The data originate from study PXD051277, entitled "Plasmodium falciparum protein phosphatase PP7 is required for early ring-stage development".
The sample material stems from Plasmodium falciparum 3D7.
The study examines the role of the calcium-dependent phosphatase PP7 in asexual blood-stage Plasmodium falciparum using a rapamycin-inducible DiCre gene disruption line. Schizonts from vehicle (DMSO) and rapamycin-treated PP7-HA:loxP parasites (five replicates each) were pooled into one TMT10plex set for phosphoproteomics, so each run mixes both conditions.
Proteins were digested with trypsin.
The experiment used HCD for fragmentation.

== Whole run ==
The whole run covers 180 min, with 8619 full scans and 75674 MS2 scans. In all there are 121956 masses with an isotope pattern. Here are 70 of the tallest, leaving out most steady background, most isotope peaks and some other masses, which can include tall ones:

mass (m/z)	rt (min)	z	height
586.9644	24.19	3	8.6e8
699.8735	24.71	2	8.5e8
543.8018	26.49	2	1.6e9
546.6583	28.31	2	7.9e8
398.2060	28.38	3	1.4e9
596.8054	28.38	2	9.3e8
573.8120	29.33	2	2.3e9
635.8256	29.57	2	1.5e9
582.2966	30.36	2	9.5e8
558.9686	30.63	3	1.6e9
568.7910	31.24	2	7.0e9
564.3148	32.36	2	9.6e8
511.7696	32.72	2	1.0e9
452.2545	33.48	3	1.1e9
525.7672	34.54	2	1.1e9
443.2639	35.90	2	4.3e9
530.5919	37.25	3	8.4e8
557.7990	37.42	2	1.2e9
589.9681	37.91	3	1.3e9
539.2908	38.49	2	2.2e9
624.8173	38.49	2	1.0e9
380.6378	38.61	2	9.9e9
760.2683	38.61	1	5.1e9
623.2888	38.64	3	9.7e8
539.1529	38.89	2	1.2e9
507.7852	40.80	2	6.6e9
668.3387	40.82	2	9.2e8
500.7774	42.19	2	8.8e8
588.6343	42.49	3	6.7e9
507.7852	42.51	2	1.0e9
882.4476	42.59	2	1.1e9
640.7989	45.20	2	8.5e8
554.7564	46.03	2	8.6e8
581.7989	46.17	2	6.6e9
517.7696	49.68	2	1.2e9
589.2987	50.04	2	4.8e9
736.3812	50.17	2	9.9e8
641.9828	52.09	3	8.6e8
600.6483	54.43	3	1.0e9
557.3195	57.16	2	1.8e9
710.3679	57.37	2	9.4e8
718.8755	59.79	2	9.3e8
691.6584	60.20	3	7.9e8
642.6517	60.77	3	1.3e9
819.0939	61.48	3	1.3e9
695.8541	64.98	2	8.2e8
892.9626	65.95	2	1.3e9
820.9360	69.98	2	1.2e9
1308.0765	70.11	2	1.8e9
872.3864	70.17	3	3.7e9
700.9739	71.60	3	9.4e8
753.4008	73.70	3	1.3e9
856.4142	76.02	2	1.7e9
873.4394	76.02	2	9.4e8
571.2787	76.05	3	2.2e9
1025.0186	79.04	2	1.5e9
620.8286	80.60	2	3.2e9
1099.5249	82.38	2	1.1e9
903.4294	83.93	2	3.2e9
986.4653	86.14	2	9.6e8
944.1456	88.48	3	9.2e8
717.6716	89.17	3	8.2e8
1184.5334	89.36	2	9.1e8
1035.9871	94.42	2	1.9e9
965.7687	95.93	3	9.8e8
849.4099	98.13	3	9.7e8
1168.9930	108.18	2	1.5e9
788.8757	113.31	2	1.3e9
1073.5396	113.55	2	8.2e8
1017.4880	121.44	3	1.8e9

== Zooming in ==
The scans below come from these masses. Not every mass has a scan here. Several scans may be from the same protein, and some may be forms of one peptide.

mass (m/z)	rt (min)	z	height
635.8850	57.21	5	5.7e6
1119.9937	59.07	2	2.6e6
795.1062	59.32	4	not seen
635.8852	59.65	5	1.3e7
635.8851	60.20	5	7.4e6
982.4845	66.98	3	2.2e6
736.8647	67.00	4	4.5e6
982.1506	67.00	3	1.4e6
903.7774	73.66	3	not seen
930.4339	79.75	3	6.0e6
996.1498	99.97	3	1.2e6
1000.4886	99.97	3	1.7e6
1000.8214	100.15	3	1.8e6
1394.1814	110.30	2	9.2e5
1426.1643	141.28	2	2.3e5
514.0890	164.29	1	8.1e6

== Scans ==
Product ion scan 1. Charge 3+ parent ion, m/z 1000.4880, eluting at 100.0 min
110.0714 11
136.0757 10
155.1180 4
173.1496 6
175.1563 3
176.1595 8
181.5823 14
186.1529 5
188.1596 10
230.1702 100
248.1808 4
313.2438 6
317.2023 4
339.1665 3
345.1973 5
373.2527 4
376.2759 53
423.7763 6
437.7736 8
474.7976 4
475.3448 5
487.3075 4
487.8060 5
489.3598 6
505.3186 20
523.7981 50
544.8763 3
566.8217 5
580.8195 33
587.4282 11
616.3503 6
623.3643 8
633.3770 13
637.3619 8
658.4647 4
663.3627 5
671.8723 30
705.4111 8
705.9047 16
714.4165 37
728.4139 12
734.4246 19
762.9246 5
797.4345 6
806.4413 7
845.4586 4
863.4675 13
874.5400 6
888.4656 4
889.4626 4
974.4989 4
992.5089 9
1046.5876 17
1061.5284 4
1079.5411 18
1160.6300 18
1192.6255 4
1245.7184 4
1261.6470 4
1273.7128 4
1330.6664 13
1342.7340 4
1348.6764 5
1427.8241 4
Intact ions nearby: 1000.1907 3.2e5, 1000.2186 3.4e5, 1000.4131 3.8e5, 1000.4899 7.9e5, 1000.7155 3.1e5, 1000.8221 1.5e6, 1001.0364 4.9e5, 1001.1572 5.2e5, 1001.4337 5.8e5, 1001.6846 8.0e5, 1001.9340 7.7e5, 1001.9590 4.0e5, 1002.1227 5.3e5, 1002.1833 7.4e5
Matches:
- [TMT6plex]-K[TMT6plex]ASEGDNIS[Phospho]LSS[Phospho]LSEETQEK[TMT6plex] - very likely
- [TMT6plex]-K[TMT6plex]ASEGDNIS[Phospho]LS[Phospho]SLSEETQEK[TMT6plex] - long shot
Same sequence; the site is what is uncertain.
Peak annotations for the first candidate:
230.1702 → cleaved tag
376.2759 → y1
523.7981 → b6(2+)
580.8195 → b7(2+)
671.8723 → b9-H3PO4(2+)
505.3186 → y2
734.4246 → y4
1079.5411 → y7
1160.6300 → b7
1046.5876 → b6
863.4675 → y5
633.3770 → y3
728.4139 → b10-H3PO4(2+)
587.4282 → b1
992.5089 → y6
637.3619 → b8(2+)
437.7736 → b4(2+)
874.5400 → b4
616.3503 → y3-NH3
1348.6764 → y10-H3PO4
1245.7184 → a8
845.4586 → y5-H2O
487.3075 → y2-H2O
1261.6470 → y9-H3PO4
373.2527 → b3(2+)
974.4989 → y6-H2O
658.4647 → b2
1192.6255 → y8
1273.7128 → b8
1342.7340 → b9-H3PO4
1061.5284 → y7-H2O

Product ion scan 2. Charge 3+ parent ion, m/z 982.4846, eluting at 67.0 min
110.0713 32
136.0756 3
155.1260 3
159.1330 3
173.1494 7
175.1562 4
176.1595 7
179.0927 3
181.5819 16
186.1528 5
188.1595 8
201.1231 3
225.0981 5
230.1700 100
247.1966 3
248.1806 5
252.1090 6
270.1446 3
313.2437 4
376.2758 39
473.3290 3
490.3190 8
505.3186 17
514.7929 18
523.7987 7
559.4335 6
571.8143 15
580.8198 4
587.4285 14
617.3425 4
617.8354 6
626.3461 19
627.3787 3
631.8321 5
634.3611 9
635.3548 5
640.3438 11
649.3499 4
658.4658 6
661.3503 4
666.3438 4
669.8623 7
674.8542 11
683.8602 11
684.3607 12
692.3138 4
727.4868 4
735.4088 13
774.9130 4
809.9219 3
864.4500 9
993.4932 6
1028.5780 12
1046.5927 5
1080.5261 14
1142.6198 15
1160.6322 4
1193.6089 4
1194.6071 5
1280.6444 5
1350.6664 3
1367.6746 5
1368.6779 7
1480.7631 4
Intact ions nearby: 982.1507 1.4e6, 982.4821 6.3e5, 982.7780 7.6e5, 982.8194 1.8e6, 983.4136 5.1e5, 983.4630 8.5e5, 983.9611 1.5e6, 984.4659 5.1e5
Matches:
- [TMT6plex]-K[TMT6plex]ASEGDNHS[Phospho]LSSLSEETEEK[TMT6plex] with an M+1 precursor - very likely
- [TMT6plex]-K[TMT6plex]AS[Phospho]EGDNHSLSSLSEETEEK[TMT6plex] with an M+1 precursor - long shot
Same sequence; the site is what is uncertain.
Peak annotations for the first candidate:
230.1700 → cleaved tag
376.2758 → y1
110.0713 → Imm-H
514.7929 → b6-H2O(2+)
505.3186 → y2
1142.6198 → b7-H2O
571.8143 → b7-H2O(2+)
1080.5261 → y7
587.4285 → b1
735.4088 → y4
684.3607 → b9-H3PO4(2+)+i
1028.5780 → b6-H2O
640.3438 → b8-H2O(2+)
683.8602 → b9-H3PO4(2+)
634.3611 → y3
864.4500 → y5
523.7987 → b6(2+)
1368.6779 → y10+i
252.1090 → internal NH
993.4932 → y6
559.4335 → a1
658.4658 → b2
1046.5927 → b6
1367.6746 → y10
1194.6071 → y8+i
1280.6444 → y9
649.3499 → b8(2+)
580.8198 → b7(2+)
727.4868 → b3-H2O
1160.6322 → b7
1480.7631 → y11
1193.6089 → y8
201.1231 → internal LS

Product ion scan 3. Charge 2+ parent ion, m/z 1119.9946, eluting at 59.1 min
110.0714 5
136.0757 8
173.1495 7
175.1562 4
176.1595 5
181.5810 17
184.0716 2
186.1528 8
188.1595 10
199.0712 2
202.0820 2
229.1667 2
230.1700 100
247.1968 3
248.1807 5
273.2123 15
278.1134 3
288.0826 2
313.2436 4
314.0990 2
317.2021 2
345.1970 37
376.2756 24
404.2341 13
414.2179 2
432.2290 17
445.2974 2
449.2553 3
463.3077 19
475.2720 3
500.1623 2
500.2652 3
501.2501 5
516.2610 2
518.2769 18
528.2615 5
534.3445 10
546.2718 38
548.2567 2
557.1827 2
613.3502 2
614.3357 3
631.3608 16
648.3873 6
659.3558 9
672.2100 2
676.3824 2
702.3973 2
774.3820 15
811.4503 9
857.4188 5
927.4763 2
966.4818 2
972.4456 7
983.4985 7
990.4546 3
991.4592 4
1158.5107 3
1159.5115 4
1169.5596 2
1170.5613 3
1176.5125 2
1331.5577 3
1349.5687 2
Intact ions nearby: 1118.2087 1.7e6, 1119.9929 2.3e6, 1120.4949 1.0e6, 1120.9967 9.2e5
Matches:
- [TMT6plex]-DSNIDT[Phospho]DADGDYNASK[TMT6plex] - near certain
Peak annotations:
230.1700 → cleaved tag
546.2718 → b3
345.1970 → b1
376.2756 → y1
463.3077 → y2
518.2769 → a3
432.2290 → b2
631.3608 → y4-NH3
774.3820 → b5
404.2341 → a2
534.3445 → y3
659.3558 → b4
811.4503 → y5
136.0757 → Imm-Y
972.4456 → b7-H3PO4
983.4985 → y7
648.3873 → y4
528.2615 → b3-H2O
857.4188 → b6-H3PO4
1159.5115 → b9-H3PO4+i
1158.5107 → b9-H3PO4
278.1134 → internal YN
414.2179 → b2-H2O
1169.5596 → y9
288.0826 → internal DGD
202.0820 → internal SN
317.2021 → a1
445.2974 → y2-H2O
184.0716 → internal SN-H2O

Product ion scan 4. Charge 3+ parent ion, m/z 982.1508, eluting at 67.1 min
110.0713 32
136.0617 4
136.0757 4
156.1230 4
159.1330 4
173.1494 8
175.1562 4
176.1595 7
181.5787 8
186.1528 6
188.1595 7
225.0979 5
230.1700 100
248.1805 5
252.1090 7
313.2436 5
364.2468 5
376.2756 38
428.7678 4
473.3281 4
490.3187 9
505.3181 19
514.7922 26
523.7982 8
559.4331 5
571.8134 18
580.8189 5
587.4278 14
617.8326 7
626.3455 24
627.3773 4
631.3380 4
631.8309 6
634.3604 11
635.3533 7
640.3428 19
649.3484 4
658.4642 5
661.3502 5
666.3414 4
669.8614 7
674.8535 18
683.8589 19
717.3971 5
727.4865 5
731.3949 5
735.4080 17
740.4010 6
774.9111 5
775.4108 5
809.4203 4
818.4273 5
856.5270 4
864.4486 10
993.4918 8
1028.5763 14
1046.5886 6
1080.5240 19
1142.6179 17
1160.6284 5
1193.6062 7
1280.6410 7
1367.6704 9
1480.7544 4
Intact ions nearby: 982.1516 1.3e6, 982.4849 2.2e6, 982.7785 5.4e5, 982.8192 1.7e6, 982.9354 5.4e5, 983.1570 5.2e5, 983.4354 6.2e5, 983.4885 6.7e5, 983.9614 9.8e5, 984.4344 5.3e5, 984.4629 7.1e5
Matches:
- [TMT6plex]-K[TMT6plex]AS[Phospho]EGDNHSLSSLSEETEEK[TMT6plex] - very likely
- [TMT6plex]-K[TMT6plex]ASEGDNHS[Phospho]LSSLSEETEEK[TMT6plex] - long shot
Same sequence; the site is what is uncertain.
Peak annotations for the first candidate:
230.1700 → cleaved tag
376.2756 → y1
110.0713 → Imm-H
514.7922 → b6-H3PO4(2+)
505.3181 → y2
683.8589 → b9-H3PO4(2+)
640.3428 → b8-H3PO4(2+)
1080.5240 → y7
571.8134 → b7-H3PO4(2+)
735.4080 → y4
1142.6179 → b7-H3PO4
587.4278 → b1
1028.5763 → b6-H3PO4
634.3604 → y3
864.4486 → y5
1367.6704 → y10
993.4918 → y6
252.1090 → internal NH
1280.6410 → y9
1193.6062 → y8
740.4010 → b10-H3PO4(2+)
727.4865 → b3-H3PO4
658.4642 → b2
559.4331 → a1
225.0979 → internal HS
364.2468 → b3-H3PO4(2+)
717.3971 → y4-H2O
428.7678 → b4-H3PO4(2+)
856.5270 → b4-H3PO4
1480.7544 → y11

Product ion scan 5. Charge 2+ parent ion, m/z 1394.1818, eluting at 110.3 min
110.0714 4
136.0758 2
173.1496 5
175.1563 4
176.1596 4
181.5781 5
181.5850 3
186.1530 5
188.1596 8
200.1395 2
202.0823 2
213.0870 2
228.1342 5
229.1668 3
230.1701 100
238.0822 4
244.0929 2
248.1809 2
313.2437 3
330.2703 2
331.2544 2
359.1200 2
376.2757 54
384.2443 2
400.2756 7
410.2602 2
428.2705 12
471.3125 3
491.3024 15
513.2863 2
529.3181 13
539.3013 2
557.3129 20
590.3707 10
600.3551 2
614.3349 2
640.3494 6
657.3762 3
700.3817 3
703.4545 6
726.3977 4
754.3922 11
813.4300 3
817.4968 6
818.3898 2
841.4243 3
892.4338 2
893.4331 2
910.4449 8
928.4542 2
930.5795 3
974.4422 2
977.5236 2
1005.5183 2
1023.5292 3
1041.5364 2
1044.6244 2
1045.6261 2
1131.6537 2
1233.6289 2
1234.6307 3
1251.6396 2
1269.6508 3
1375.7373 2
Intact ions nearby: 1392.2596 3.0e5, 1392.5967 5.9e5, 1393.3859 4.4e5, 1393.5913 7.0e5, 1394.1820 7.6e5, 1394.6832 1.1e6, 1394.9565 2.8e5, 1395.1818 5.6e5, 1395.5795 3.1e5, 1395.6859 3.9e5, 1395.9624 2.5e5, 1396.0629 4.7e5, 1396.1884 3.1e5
Matches:
- [TMT6plex]-PTEM[Oxidation]NSS[Phospho]LLDNESNLNLVDK[TMT6plex] - toss-up
- [TMT6plex]-PTEM[Oxidation]NS[Phospho]SLLDNESNLNLVDK[TMT6plex] - long shot
Same sequence; the site is what is uncertain.
Peak annotations for the first candidate:
230.1701 → cleaved tag
376.2757 → y1
557.3129 → b3
491.3024 → y2
529.3181 → a3
428.2705 → b2
754.3922 → b5-CH4SO
590.3707 → y3
400.2756 → a2
640.3494 → b4-CH4SO
703.4545 → y4
817.4968 → y5
930.5795 → y6
841.4243 → b6-CH4SO
1131.6537 → y8
818.3898 → b5
974.4422 → b7-H3PO4
410.2602 → b2-H2O
359.1200 → internal DNE
539.3013 → b3-H2O
1045.6261 → y7+i
1044.6244 → y7

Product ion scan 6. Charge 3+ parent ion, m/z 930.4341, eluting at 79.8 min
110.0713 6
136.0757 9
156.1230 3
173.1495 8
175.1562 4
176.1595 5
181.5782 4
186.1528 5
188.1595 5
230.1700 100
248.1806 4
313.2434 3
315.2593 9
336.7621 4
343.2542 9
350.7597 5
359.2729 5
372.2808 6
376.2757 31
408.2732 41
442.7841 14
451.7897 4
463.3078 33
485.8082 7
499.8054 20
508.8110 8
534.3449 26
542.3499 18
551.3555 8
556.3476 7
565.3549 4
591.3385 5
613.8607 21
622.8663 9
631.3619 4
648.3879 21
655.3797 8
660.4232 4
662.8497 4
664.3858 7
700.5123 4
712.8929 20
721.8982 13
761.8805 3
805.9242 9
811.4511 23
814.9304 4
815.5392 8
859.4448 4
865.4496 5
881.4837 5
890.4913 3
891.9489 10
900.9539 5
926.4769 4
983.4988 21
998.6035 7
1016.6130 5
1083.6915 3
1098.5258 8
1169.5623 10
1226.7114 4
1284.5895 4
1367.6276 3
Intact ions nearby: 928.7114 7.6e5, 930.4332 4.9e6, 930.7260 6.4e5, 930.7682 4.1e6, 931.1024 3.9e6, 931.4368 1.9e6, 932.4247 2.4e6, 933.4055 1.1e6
Against scan 3, the neutral mass is about 550.31 Da heavier. Shared peaks include that scan's y1, y2, y3, y4, y5, y7 and y9.
Matches:
- [TMT6plex]-LK[TMT6plex]DS[Phospho]NIDT[Phospho]DADGDYNASK[TMT6plex] - near certain
Peak annotations:
230.1700 → cleaved tag
408.2732 → b3(2+)
463.3078 → y2
376.2757 → y1
534.3449 → y3
811.4511 → y5
983.4988 → y7
648.3879 → y4
613.8607 → b7-H3PO4(2+)
499.8054 → b5-H3PO4(2+)
442.7841 → b4-H3PO4(2+)
1169.5623 → y9
136.0757 → Imm-Y
343.2542 → b1
315.2593 → a1
1098.5258 → y8
815.5392 → b3
998.6035 → b5-H3PO4
556.3476 → b6-H3PO4(2+)
350.7597 → b2(2+)
926.4769 → y6
700.5123 → b2
1226.7114 → b7-H3PO4
631.3619 → y4-NH3
662.8497 → b7(2+)
1284.5895 → y10
761.8805 → b9-H3PO4(2+)
1367.6276 → y11-H3PO4

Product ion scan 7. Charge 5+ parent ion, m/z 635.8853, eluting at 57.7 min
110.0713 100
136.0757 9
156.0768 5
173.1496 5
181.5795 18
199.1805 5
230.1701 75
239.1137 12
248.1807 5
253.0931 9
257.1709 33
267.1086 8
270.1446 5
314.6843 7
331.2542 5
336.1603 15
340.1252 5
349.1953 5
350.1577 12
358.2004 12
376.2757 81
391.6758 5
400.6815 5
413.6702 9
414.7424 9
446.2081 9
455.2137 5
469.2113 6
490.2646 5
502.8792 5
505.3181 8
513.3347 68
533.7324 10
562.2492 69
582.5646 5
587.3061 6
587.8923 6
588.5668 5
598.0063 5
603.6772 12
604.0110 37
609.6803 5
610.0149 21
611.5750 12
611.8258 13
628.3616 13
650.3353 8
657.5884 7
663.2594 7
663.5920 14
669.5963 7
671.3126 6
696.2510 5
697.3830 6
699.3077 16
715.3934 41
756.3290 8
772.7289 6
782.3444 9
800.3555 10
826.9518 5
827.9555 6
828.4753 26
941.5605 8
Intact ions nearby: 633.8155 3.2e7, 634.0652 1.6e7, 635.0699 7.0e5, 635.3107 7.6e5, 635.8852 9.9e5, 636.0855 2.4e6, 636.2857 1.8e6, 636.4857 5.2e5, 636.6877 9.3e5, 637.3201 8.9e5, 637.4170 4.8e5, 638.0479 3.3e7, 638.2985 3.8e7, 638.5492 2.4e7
Matches:
- [TMT6plex]-C[Carbamidomethyl]GDHTHETS[Phospho]C[Carbamidomethyl]HDNSSSLILSDHK[TMT6plex] - long shot
- [TMT6plex]-C[Carbamidomethyl]GDHTHETSC[Carbamidomethyl]HDNS[Phospho]SSLILSDHK[TMT6plex] - long shot
- [TMT6plex]-C[Carbamidomethyl]GDHTHETSC[Carbamidomethyl]HDNSS[Phospho]SLILSDHK[TMT6plex] - long shot
- [TMT6plex]-C[Carbamidomethyl]GDHTHETSC[Carbamidomethyl]HDNSSS[Phospho]LILSDHK[TMT6plex] - long shot
Same sequence; the site is what is uncertain.
Peak annotations for the first candidate:
110.0713 → Imm-H
376.2757 → y1
230.1701 → cleaved tag
562.2492 → b3
513.3347 → y2
715.3934 → y4
257.1709 → y2(2+)
828.4753 → y5
699.3077 → b4
628.3616 → y3
239.1137 → internal HT
358.2004 → y4(2+)
350.1577 → b4(2+)
800.3555 → b5
533.7324 → b7(2+)
253.0931 → internal DH
782.3444 → b5-H2O
414.7424 → y5(2+)
267.1086 → internal HE
941.5605 → y6
314.6843 → y3(2+)
469.2113 → b6(2+)
697.3830 → y4-H2O
671.3126 → a4
400.6815 → b5(2+)
349.1953 → y4-H2O(2+)
340.1252 → internal SDH
391.6758 → b5-H2O(2+)

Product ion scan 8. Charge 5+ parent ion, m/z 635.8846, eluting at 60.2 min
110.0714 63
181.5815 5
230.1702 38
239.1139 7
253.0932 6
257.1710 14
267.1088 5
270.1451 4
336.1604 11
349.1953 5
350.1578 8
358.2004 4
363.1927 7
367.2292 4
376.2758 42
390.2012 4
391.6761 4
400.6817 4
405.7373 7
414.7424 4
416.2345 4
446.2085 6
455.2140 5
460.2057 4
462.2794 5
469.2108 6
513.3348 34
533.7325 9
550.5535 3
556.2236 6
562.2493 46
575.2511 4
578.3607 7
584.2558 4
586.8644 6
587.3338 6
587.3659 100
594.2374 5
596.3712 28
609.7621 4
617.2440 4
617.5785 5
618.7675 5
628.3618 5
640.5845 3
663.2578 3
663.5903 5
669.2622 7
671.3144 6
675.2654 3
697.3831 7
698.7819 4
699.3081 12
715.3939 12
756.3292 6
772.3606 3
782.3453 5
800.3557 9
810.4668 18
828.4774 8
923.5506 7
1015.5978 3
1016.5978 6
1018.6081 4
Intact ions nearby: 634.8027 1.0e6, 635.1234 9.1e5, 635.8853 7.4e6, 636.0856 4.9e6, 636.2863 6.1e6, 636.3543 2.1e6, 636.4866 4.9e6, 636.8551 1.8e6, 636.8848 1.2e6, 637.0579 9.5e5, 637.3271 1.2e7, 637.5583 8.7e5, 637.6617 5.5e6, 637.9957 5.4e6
Matches:
- [TMT6plex]-C[Carbamidomethyl]GDHTHETS[Phospho]C[Carbamidomethyl]HDNSSSLILSDHK[TMT6plex] - toss-up
- [TMT6plex]-C[Carbamidomethyl]GDHTHET[Phospho]SC[Carbamidomethyl]HDNSSSLILSDHK[TMT6plex] - long shot
Same sequence; the site is what is uncertain.
Peak annotations for the first candidate:
110.0714 → Imm-H
562.2493 → b3
376.2758 → y1
230.1702 → cleaved tag
513.3348 → y2
810.4668 → y5-H2O
257.1710 → y2(2+)
715.3939 → y4
699.3081 → b4
533.7325 → b7(2+)
800.3557 → b5
828.4774 → y5
350.1578 → b4(2+)
405.7373 → y5-H2O(2+)
697.3831 → y4-H2O
239.1139 → internal HT
923.5506 → y6-H2O
253.0932 → internal DH
469.2108 → b6(2+)
671.3144 → a4
618.7675 → b9-H3PO4(2+)
628.3618 → y3
462.2794 → y6-H2O(2+)
267.1088 → internal HE
349.1953 → y4-H2O(2+)
782.3453 → b5-H2O
414.7424 → y5(2+)
358.2004 → y4(2+)
584.2558 → b8(2+)
400.6817 → b5(2+)
698.7819 → b10-H3PO4(2+)
575.2511 → b8-H2O(2+)
390.2012 → b1
391.6761 → b5-H2O(2+)
460.2057 → b6-H2O(2+)
772.3606 → a5

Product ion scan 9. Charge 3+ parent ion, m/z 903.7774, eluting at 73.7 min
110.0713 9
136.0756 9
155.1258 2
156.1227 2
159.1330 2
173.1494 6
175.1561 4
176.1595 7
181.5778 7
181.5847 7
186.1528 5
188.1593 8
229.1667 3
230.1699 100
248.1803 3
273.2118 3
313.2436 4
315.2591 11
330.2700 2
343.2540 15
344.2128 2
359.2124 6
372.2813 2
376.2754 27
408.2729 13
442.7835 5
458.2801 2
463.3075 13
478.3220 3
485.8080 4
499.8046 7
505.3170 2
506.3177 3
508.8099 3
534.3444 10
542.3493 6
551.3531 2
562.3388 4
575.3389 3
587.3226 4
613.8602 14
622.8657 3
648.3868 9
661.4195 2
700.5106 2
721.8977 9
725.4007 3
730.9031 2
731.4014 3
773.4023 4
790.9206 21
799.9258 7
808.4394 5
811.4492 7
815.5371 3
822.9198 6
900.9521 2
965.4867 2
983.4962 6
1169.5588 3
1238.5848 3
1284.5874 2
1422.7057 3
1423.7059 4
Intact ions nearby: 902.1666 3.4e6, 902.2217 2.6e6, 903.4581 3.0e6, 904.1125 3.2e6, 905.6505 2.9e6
Relative to scan 6, this peptide measures about 79.97 Da lighter. Recurring here: scan 6's y1, y2, y3, y4, y5, y7, y9 and y10.
Matches:
- [TMT6plex]-LK[TMT6plex]DS[Phospho]NIDTDADGDYNASK[TMT6plex] - near certain
Peak annotations:
230.1699 → cleaved tag
376.2754 → y1
343.2540 → b1
613.8602 → b7-H3PO4(2+)
408.2729 → b3(2+)
463.3075 → y2
315.2591 → a1
534.3444 → y3
136.0756 → Imm-Y
648.3868 → y4
721.8977 → b9-H3PO4(2+)
499.8046 → b5-H3PO4(2+)
811.4492 → y5
983.4962 → y7
442.7835 → b4-H3PO4(2+)
815.5371 → b3
1169.5588 → y9
700.5106 → b2
965.4867 → y7-H2O
900.9521 → b13-H3PO4(2+)
1284.5874 → y10

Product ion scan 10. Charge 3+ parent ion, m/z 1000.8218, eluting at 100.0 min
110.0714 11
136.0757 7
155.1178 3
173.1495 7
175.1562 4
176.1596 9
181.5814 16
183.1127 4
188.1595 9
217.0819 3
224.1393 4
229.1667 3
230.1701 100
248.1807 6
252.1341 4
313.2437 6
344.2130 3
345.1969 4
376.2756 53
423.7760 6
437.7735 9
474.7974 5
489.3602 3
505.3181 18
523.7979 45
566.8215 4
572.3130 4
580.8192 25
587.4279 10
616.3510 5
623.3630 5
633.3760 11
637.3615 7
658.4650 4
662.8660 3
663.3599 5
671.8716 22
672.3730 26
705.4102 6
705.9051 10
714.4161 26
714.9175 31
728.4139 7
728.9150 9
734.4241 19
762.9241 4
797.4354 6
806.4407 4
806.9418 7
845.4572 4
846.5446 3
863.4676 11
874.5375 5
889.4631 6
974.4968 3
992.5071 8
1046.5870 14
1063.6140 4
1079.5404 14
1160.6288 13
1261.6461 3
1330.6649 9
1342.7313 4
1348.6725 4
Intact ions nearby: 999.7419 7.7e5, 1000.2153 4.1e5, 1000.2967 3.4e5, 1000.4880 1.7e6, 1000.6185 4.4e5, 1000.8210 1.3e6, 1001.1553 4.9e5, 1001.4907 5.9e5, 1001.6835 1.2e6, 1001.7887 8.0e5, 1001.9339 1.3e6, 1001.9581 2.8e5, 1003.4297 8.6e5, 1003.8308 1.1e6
Matches:
- [TMT6plex]-K[TMT6plex]ASEGDNIS[Phospho]LSS[Phospho]LSEETQEK[TMT6plex] with an M+1 precursor - likely
- [TMT6plex]-K[TMT6plex]ASEGDNIS[Phospho]LS[Phospho]SLSEETQEK[TMT6plex] with an M+1 precursor - long shot
Same sequence; the site is what is uncertain.
Peak annotations for the first candidate:
230.1701 → cleaved tag
376.2756 → y1
523.7979 → b6(2+)
672.3730 → b9-H3PO4(2+)+i
580.8192 → b7(2+)
671.8716 → b9-H3PO4(2+)
734.4241 → y4
505.3181 → y2
1079.5404 → y7
1046.5870 → b6
1160.6288 → b7
863.4676 → y5
633.3760 → y3
587.4279 → b1
437.7735 → b4(2+)
728.9150 → b10-H3PO4(2+)+i
992.5071 → y6
637.3615 → b8(2+)
728.4139 → b10-H3PO4(2+)
616.3510 → y3-NH3
874.5375 → b4
845.4572 → y5-H2O
1348.6725 → y10-H3PO4
1342.7313 → b9-H3PO4
658.4650 → b2
1261.6461 → y9-H3PO4
217.0819 → internal SE
974.4968 → y6-H2O
846.5446 → a4

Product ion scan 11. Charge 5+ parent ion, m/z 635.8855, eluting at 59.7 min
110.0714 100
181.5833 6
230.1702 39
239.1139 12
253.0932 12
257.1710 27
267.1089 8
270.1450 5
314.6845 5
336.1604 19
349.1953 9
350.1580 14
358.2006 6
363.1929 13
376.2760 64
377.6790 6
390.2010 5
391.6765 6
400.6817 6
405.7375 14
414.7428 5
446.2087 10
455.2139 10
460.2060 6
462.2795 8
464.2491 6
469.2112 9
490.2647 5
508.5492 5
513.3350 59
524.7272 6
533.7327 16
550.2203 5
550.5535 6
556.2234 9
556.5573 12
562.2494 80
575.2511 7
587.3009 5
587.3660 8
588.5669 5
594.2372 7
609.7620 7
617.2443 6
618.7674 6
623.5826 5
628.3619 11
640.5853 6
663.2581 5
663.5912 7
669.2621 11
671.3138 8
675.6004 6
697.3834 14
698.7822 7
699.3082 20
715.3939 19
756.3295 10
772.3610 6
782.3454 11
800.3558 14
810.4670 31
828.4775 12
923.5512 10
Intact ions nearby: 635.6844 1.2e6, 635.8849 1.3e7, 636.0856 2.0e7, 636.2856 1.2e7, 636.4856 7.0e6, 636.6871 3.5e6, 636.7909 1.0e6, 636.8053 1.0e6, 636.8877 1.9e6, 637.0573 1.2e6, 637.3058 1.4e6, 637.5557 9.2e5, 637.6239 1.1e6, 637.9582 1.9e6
Matches:
- [TMT6plex]-C[Carbamidomethyl]GDHTHET[Phospho]SC[Carbamidomethyl]HDNSSSLILSDHK[TMT6plex] - likely
- [TMT6plex]-C[Carbamidomethyl]GDHTHETS[Phospho]C[Carbamidomethyl]HDNSSSLILSDHK[TMT6plex] - long shot
Same sequence; the site is what is uncertain.
Peak annotations for the first candidate:
110.0714 → Imm-H
562.2494 → b3
376.2760 → y1
513.3350 → y2
230.1702 → cleaved tag
810.4670 → y5-H2O
257.1710 → y2(2+)
699.3082 → b4
715.3939 → y4
533.7327 → b7(2+)
800.3558 → b5
350.1580 → b4(2+)
405.7375 → y5-H2O(2+)
697.3834 → y4-H2O
828.4775 → y5
239.1139 → internal HT
253.0932 → internal DH
628.3619 → y3
782.3454 → b5-H2O
923.5512 → y6-H2O
349.1953 → y4-H2O(2+)
469.2112 → b6(2+)
462.2795 → y6-H2O(2+)
267.1089 → internal HE
671.3138 → a4
575.2511 → b8-H3PO4(2+)
698.7822 → b10-H3PO4(2+)
400.6817 → b5(2+)
772.3610 → a5
358.2006 → y4(2+)
460.2060 → b6-H2O(2+)
618.7674 → b9-H3PO4(2+)
391.6765 → b5-H2O(2+)
524.7272 → b7-H2O(2+)
414.7428 → y5(2+)
314.6845 → y3(2+)
390.2010 → b1

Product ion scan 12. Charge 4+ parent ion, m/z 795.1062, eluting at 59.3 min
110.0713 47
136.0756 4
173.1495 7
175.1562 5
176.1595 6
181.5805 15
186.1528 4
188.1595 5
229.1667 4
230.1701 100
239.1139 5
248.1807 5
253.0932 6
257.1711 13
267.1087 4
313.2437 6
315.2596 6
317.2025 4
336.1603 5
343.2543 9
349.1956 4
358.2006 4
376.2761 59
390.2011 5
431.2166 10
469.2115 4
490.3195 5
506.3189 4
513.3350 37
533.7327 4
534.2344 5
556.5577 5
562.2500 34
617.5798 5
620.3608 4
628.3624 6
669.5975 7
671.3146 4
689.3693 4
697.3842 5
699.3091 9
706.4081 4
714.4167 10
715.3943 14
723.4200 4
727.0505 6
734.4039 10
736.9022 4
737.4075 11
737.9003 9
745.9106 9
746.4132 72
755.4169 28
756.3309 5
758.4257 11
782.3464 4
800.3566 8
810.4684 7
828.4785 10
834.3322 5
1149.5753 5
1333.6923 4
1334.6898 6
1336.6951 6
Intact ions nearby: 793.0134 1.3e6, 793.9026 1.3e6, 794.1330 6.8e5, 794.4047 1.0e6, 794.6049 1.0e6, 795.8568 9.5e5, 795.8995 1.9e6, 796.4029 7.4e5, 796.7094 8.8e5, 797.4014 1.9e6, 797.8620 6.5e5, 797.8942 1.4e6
Matches:
- [TMT6plex]-C[Carbamidomethyl]GDHTHETSC[Carbamidomethyl]HDNSSS[Phospho]LILSDHK[TMT6plex] with an M+2 precursor - long shot
- [TMT6plex]-C[Carbamidomethyl]GDHTHETSC[Carbamidomethyl]HDNS[Phospho]SSLILSDHK[TMT6plex] with an M+2 precursor - long shot
- [TMT6plex]-C[Carbamidomethyl]GDHTHETSC[Carbamidomethyl]HDNSS[Phospho]SLILSDHK[TMT6plex] with an M+2 precursor - long shot
- [TMT6plex]-C[Carbamidomethyl]GDHTHETS[Phospho]C[Carbamidomethyl]HDNSSSLILSDHK[TMT6plex] with an M+2 precursor - long shot
Same sequence; the site is what is uncertain.
Peak annotations for the first candidate:
230.1701 → cleaved tag
376.2761 → y1
110.0713 → Imm-H
513.3350 → y2
562.2500 → b3
715.3943 → y4
257.1711 → y2(2+)
828.4785 → y5
699.3091 → b4
800.3566 → b5
810.4684 → y5-H2O
628.3624 → y3
697.3842 → y4-H2O
390.2011 → b1
534.2344 → b7(2+)+i
782.3464 → b5-H2O
533.7327 → b7(2+)
358.2006 → y4(2+)
469.2115 → b6(2+)
671.3146 → a4
349.1956 → y4-H2O(2+)

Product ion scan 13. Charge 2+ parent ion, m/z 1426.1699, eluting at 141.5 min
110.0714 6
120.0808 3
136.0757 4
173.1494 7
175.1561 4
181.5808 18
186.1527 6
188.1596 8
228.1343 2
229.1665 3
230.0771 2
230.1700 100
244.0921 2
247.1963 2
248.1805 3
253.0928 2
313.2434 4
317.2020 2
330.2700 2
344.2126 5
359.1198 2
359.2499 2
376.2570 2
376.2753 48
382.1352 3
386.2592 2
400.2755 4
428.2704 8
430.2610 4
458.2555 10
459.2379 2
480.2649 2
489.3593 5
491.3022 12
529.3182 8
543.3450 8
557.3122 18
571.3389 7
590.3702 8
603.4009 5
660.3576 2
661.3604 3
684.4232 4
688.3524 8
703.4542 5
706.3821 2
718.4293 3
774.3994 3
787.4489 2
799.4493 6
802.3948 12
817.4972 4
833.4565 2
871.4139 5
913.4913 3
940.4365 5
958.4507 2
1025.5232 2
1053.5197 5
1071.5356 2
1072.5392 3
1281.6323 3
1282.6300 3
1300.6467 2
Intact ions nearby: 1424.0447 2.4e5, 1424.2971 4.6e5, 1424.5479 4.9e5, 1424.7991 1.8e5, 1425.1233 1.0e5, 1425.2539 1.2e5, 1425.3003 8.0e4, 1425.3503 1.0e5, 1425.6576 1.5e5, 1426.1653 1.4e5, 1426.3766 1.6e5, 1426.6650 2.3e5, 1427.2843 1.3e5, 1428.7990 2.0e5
Matches:
- [TMT6plex]-PTEMNS[Phospho]SLLDNES[Phospho]NLNLVDK[TMT6plex] - likely
- [TMT6plex]-PTEMNSS[Phospho]LLDNES[Phospho]NLNLVDK[TMT6plex] - long shot
Same sequence; the site is what is uncertain.
Peak annotations for the first candidate:
230.1700 → cleaved tag
376.2753 → y1
557.3122 → b3
802.3948 → b5
491.3022 → y2
590.3702 → y3
688.3524 → b4
428.2704 → b2
529.3182 → a3
871.4139 → b6-H3PO4
703.4542 → y4
817.4972 → y5
400.2755 → a2
774.3994 → a5
660.3576 → a4
1071.5356 → b8-H3PO4
359.1198 → internal DNE
359.2499 → y1-NH3
958.4507 → b7-H3PO4

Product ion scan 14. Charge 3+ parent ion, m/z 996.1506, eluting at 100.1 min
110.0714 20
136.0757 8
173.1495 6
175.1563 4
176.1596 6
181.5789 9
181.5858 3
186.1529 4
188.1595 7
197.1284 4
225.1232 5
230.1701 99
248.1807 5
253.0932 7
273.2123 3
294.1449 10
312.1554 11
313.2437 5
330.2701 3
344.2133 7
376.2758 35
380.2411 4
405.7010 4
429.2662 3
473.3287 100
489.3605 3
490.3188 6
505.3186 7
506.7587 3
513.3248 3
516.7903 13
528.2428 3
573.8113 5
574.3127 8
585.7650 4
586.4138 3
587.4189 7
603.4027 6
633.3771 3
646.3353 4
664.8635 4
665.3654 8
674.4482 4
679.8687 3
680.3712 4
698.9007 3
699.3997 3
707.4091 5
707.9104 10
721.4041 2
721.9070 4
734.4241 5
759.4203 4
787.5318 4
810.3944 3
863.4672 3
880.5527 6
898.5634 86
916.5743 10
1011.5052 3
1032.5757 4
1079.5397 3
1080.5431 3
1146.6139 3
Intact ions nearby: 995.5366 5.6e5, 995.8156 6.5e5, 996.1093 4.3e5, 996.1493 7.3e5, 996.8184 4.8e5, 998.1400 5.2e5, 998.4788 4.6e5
Matches:
- [TMT6plex]-K[TMT6plex]GSEGDNIS[Phospho]LSS[Phospho]LSEETQEK[TMT6plex] with an M+1 precursor - toss-up
- [TMT6plex]-K[TMT6plex]GSEGDNIS[Phospho]LS[Phospho]SLSEETQEK[TMT6plex] with an M+1 precursor - toss-up
Same sequence; the site is what is uncertain.
Peak annotations for the first candidate:
230.1701 → cleaved tag
376.2758 → y1
516.7903 → b6(2+)
665.3654 → b9-H3PO4(2+)+i
574.3127 → b7(2+)+i
505.3186 → y2
573.8113 → b7(2+)
734.4241 → y4
1032.5757 → b6
721.9070 → b10-H3PO4(2+)+i
664.8635 → b9-H3PO4(2+)
1146.6139 → b7
633.3771 → y3
1080.5431 → y7+i
863.4672 → y5
1079.5397 → y7
721.4041 → b10-H3PO4(2+)

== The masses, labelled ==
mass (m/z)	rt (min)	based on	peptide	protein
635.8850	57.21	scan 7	[TMT6plex]-C[Carbamidomethyl]GDHTHETS[Phospho]C[Carbamidomethyl]HDNSSSLILSDHK[TMT6plex] (site uncertain)	Cation diffusion facilitator family protein, putative (Q8IBU1)
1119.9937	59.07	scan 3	[TMT6plex]-DSNIDT[Phospho]DADGDYNASK[TMT6plex]	V-type proton ATPase subunit D, putative (Q8IDS0)
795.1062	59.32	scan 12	[TMT6plex]-C[Carbamidomethyl]GDHTHETSC[Carbamidomethyl]HDNSSS[Phospho]LILSDHK[TMT6plex] with an M+2 precursor (site uncertain)	Cation diffusion facilitator family protein, putative (Q8IBU1)
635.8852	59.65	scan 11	[TMT6plex]-C[Carbamidomethyl]GDHTHET[Phospho]SC[Carbamidomethyl]HDNSSSLILSDHK[TMT6plex] (site uncertain)	Cation diffusion facilitator family protein, putative (Q8IBU1)
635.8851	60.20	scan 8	[TMT6plex]-C[Carbamidomethyl]GDHTHETS[Phospho]C[Carbamidomethyl]HDNSSSLILSDHK[TMT6plex] (site uncertain)	Cation diffusion facilitator family protein, putative (Q8IBU1)
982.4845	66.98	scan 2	[TMT6plex]-K[TMT6plex]ASEGDNHS[Phospho]LSSLSEETEEK[TMT6plex] with an M+1 precursor (site uncertain)	Interspersed repeat antigen (Q8I486)
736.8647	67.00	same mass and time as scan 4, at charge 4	[TMT6plex]-K[TMT6plex]AS[Phospho]EGDNHSLSSLSEETEEK[TMT6plex] (site uncertain)	Interspersed repeat antigen (Q8I486)
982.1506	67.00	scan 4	[TMT6plex]-K[TMT6plex]AS[Phospho]EGDNHSLSSLSEETEEK[TMT6plex] (site uncertain)	Interspersed repeat antigen (Q8I486)
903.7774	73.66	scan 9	[TMT6plex]-LK[TMT6plex]DS[Phospho]NIDTDADGDYNASK[TMT6plex]	V-type proton ATPase subunit D, putative (Q8IDS0)
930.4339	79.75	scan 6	[TMT6plex]-LK[TMT6plex]DS[Phospho]NIDT[Phospho]DADGDYNASK[TMT6plex]	V-type proton ATPase subunit D, putative (Q8IDS0)
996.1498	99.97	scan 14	[TMT6plex]-K[TMT6plex]GSEGDNIS[Phospho]LSS[Phospho]LSEETQEK[TMT6plex] with an M+1 precursor (site uncertain)	Interspersed repeat antigen (Q8I486)
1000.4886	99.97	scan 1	[TMT6plex]-K[TMT6plex]ASEGDNIS[Phospho]LSS[Phospho]LSEETQEK[TMT6plex] (site uncertain)	Interspersed repeat antigen (Q8I486)
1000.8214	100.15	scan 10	[TMT6plex]-K[TMT6plex]ASEGDNIS[Phospho]LSS[Phospho]LSEETQEK[TMT6plex] with an M+1 precursor (site uncertain)	Interspersed repeat antigen (Q8I486)
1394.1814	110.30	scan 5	[TMT6plex]-PTEM[Oxidation]NSS[Phospho]LLDNESNLNLVDK[TMT6plex] (site uncertain)	Cation diffusion facilitator family protein, putative (Q8IBU1)
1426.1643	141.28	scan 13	[TMT6plex]-PTEMNS[Phospho]SLLDNES[Phospho]NLNLVDK[TMT6plex] (site uncertain)	Cation diffusion facilitator family protein, putative (Q8IBU1)
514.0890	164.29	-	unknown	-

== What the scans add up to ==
- Scans 1, 2, 4, 10 and 14: 3 peptides of Interspersed repeat antigen (PF3D7_0501400, Q8I486). These scans cover residues 412-431, 675-694 and 1182-1201 of its 1720 residues.
- Scans 3, 6 and 9: 2 peptides of V-type proton ATPase subunit D, putative (PF3D7_1341900, Q8IDS0). These scans cover residues 214-231 of its 247 residues.
- Scans 5, 7, 8, 11, 12 and 13: 2 peptides of Cation diffusion facilitator family protein, putative (PF3D7_0715900, Q8IBU1). These scans cover residues 2-21 and 173-195 of its 556 residues.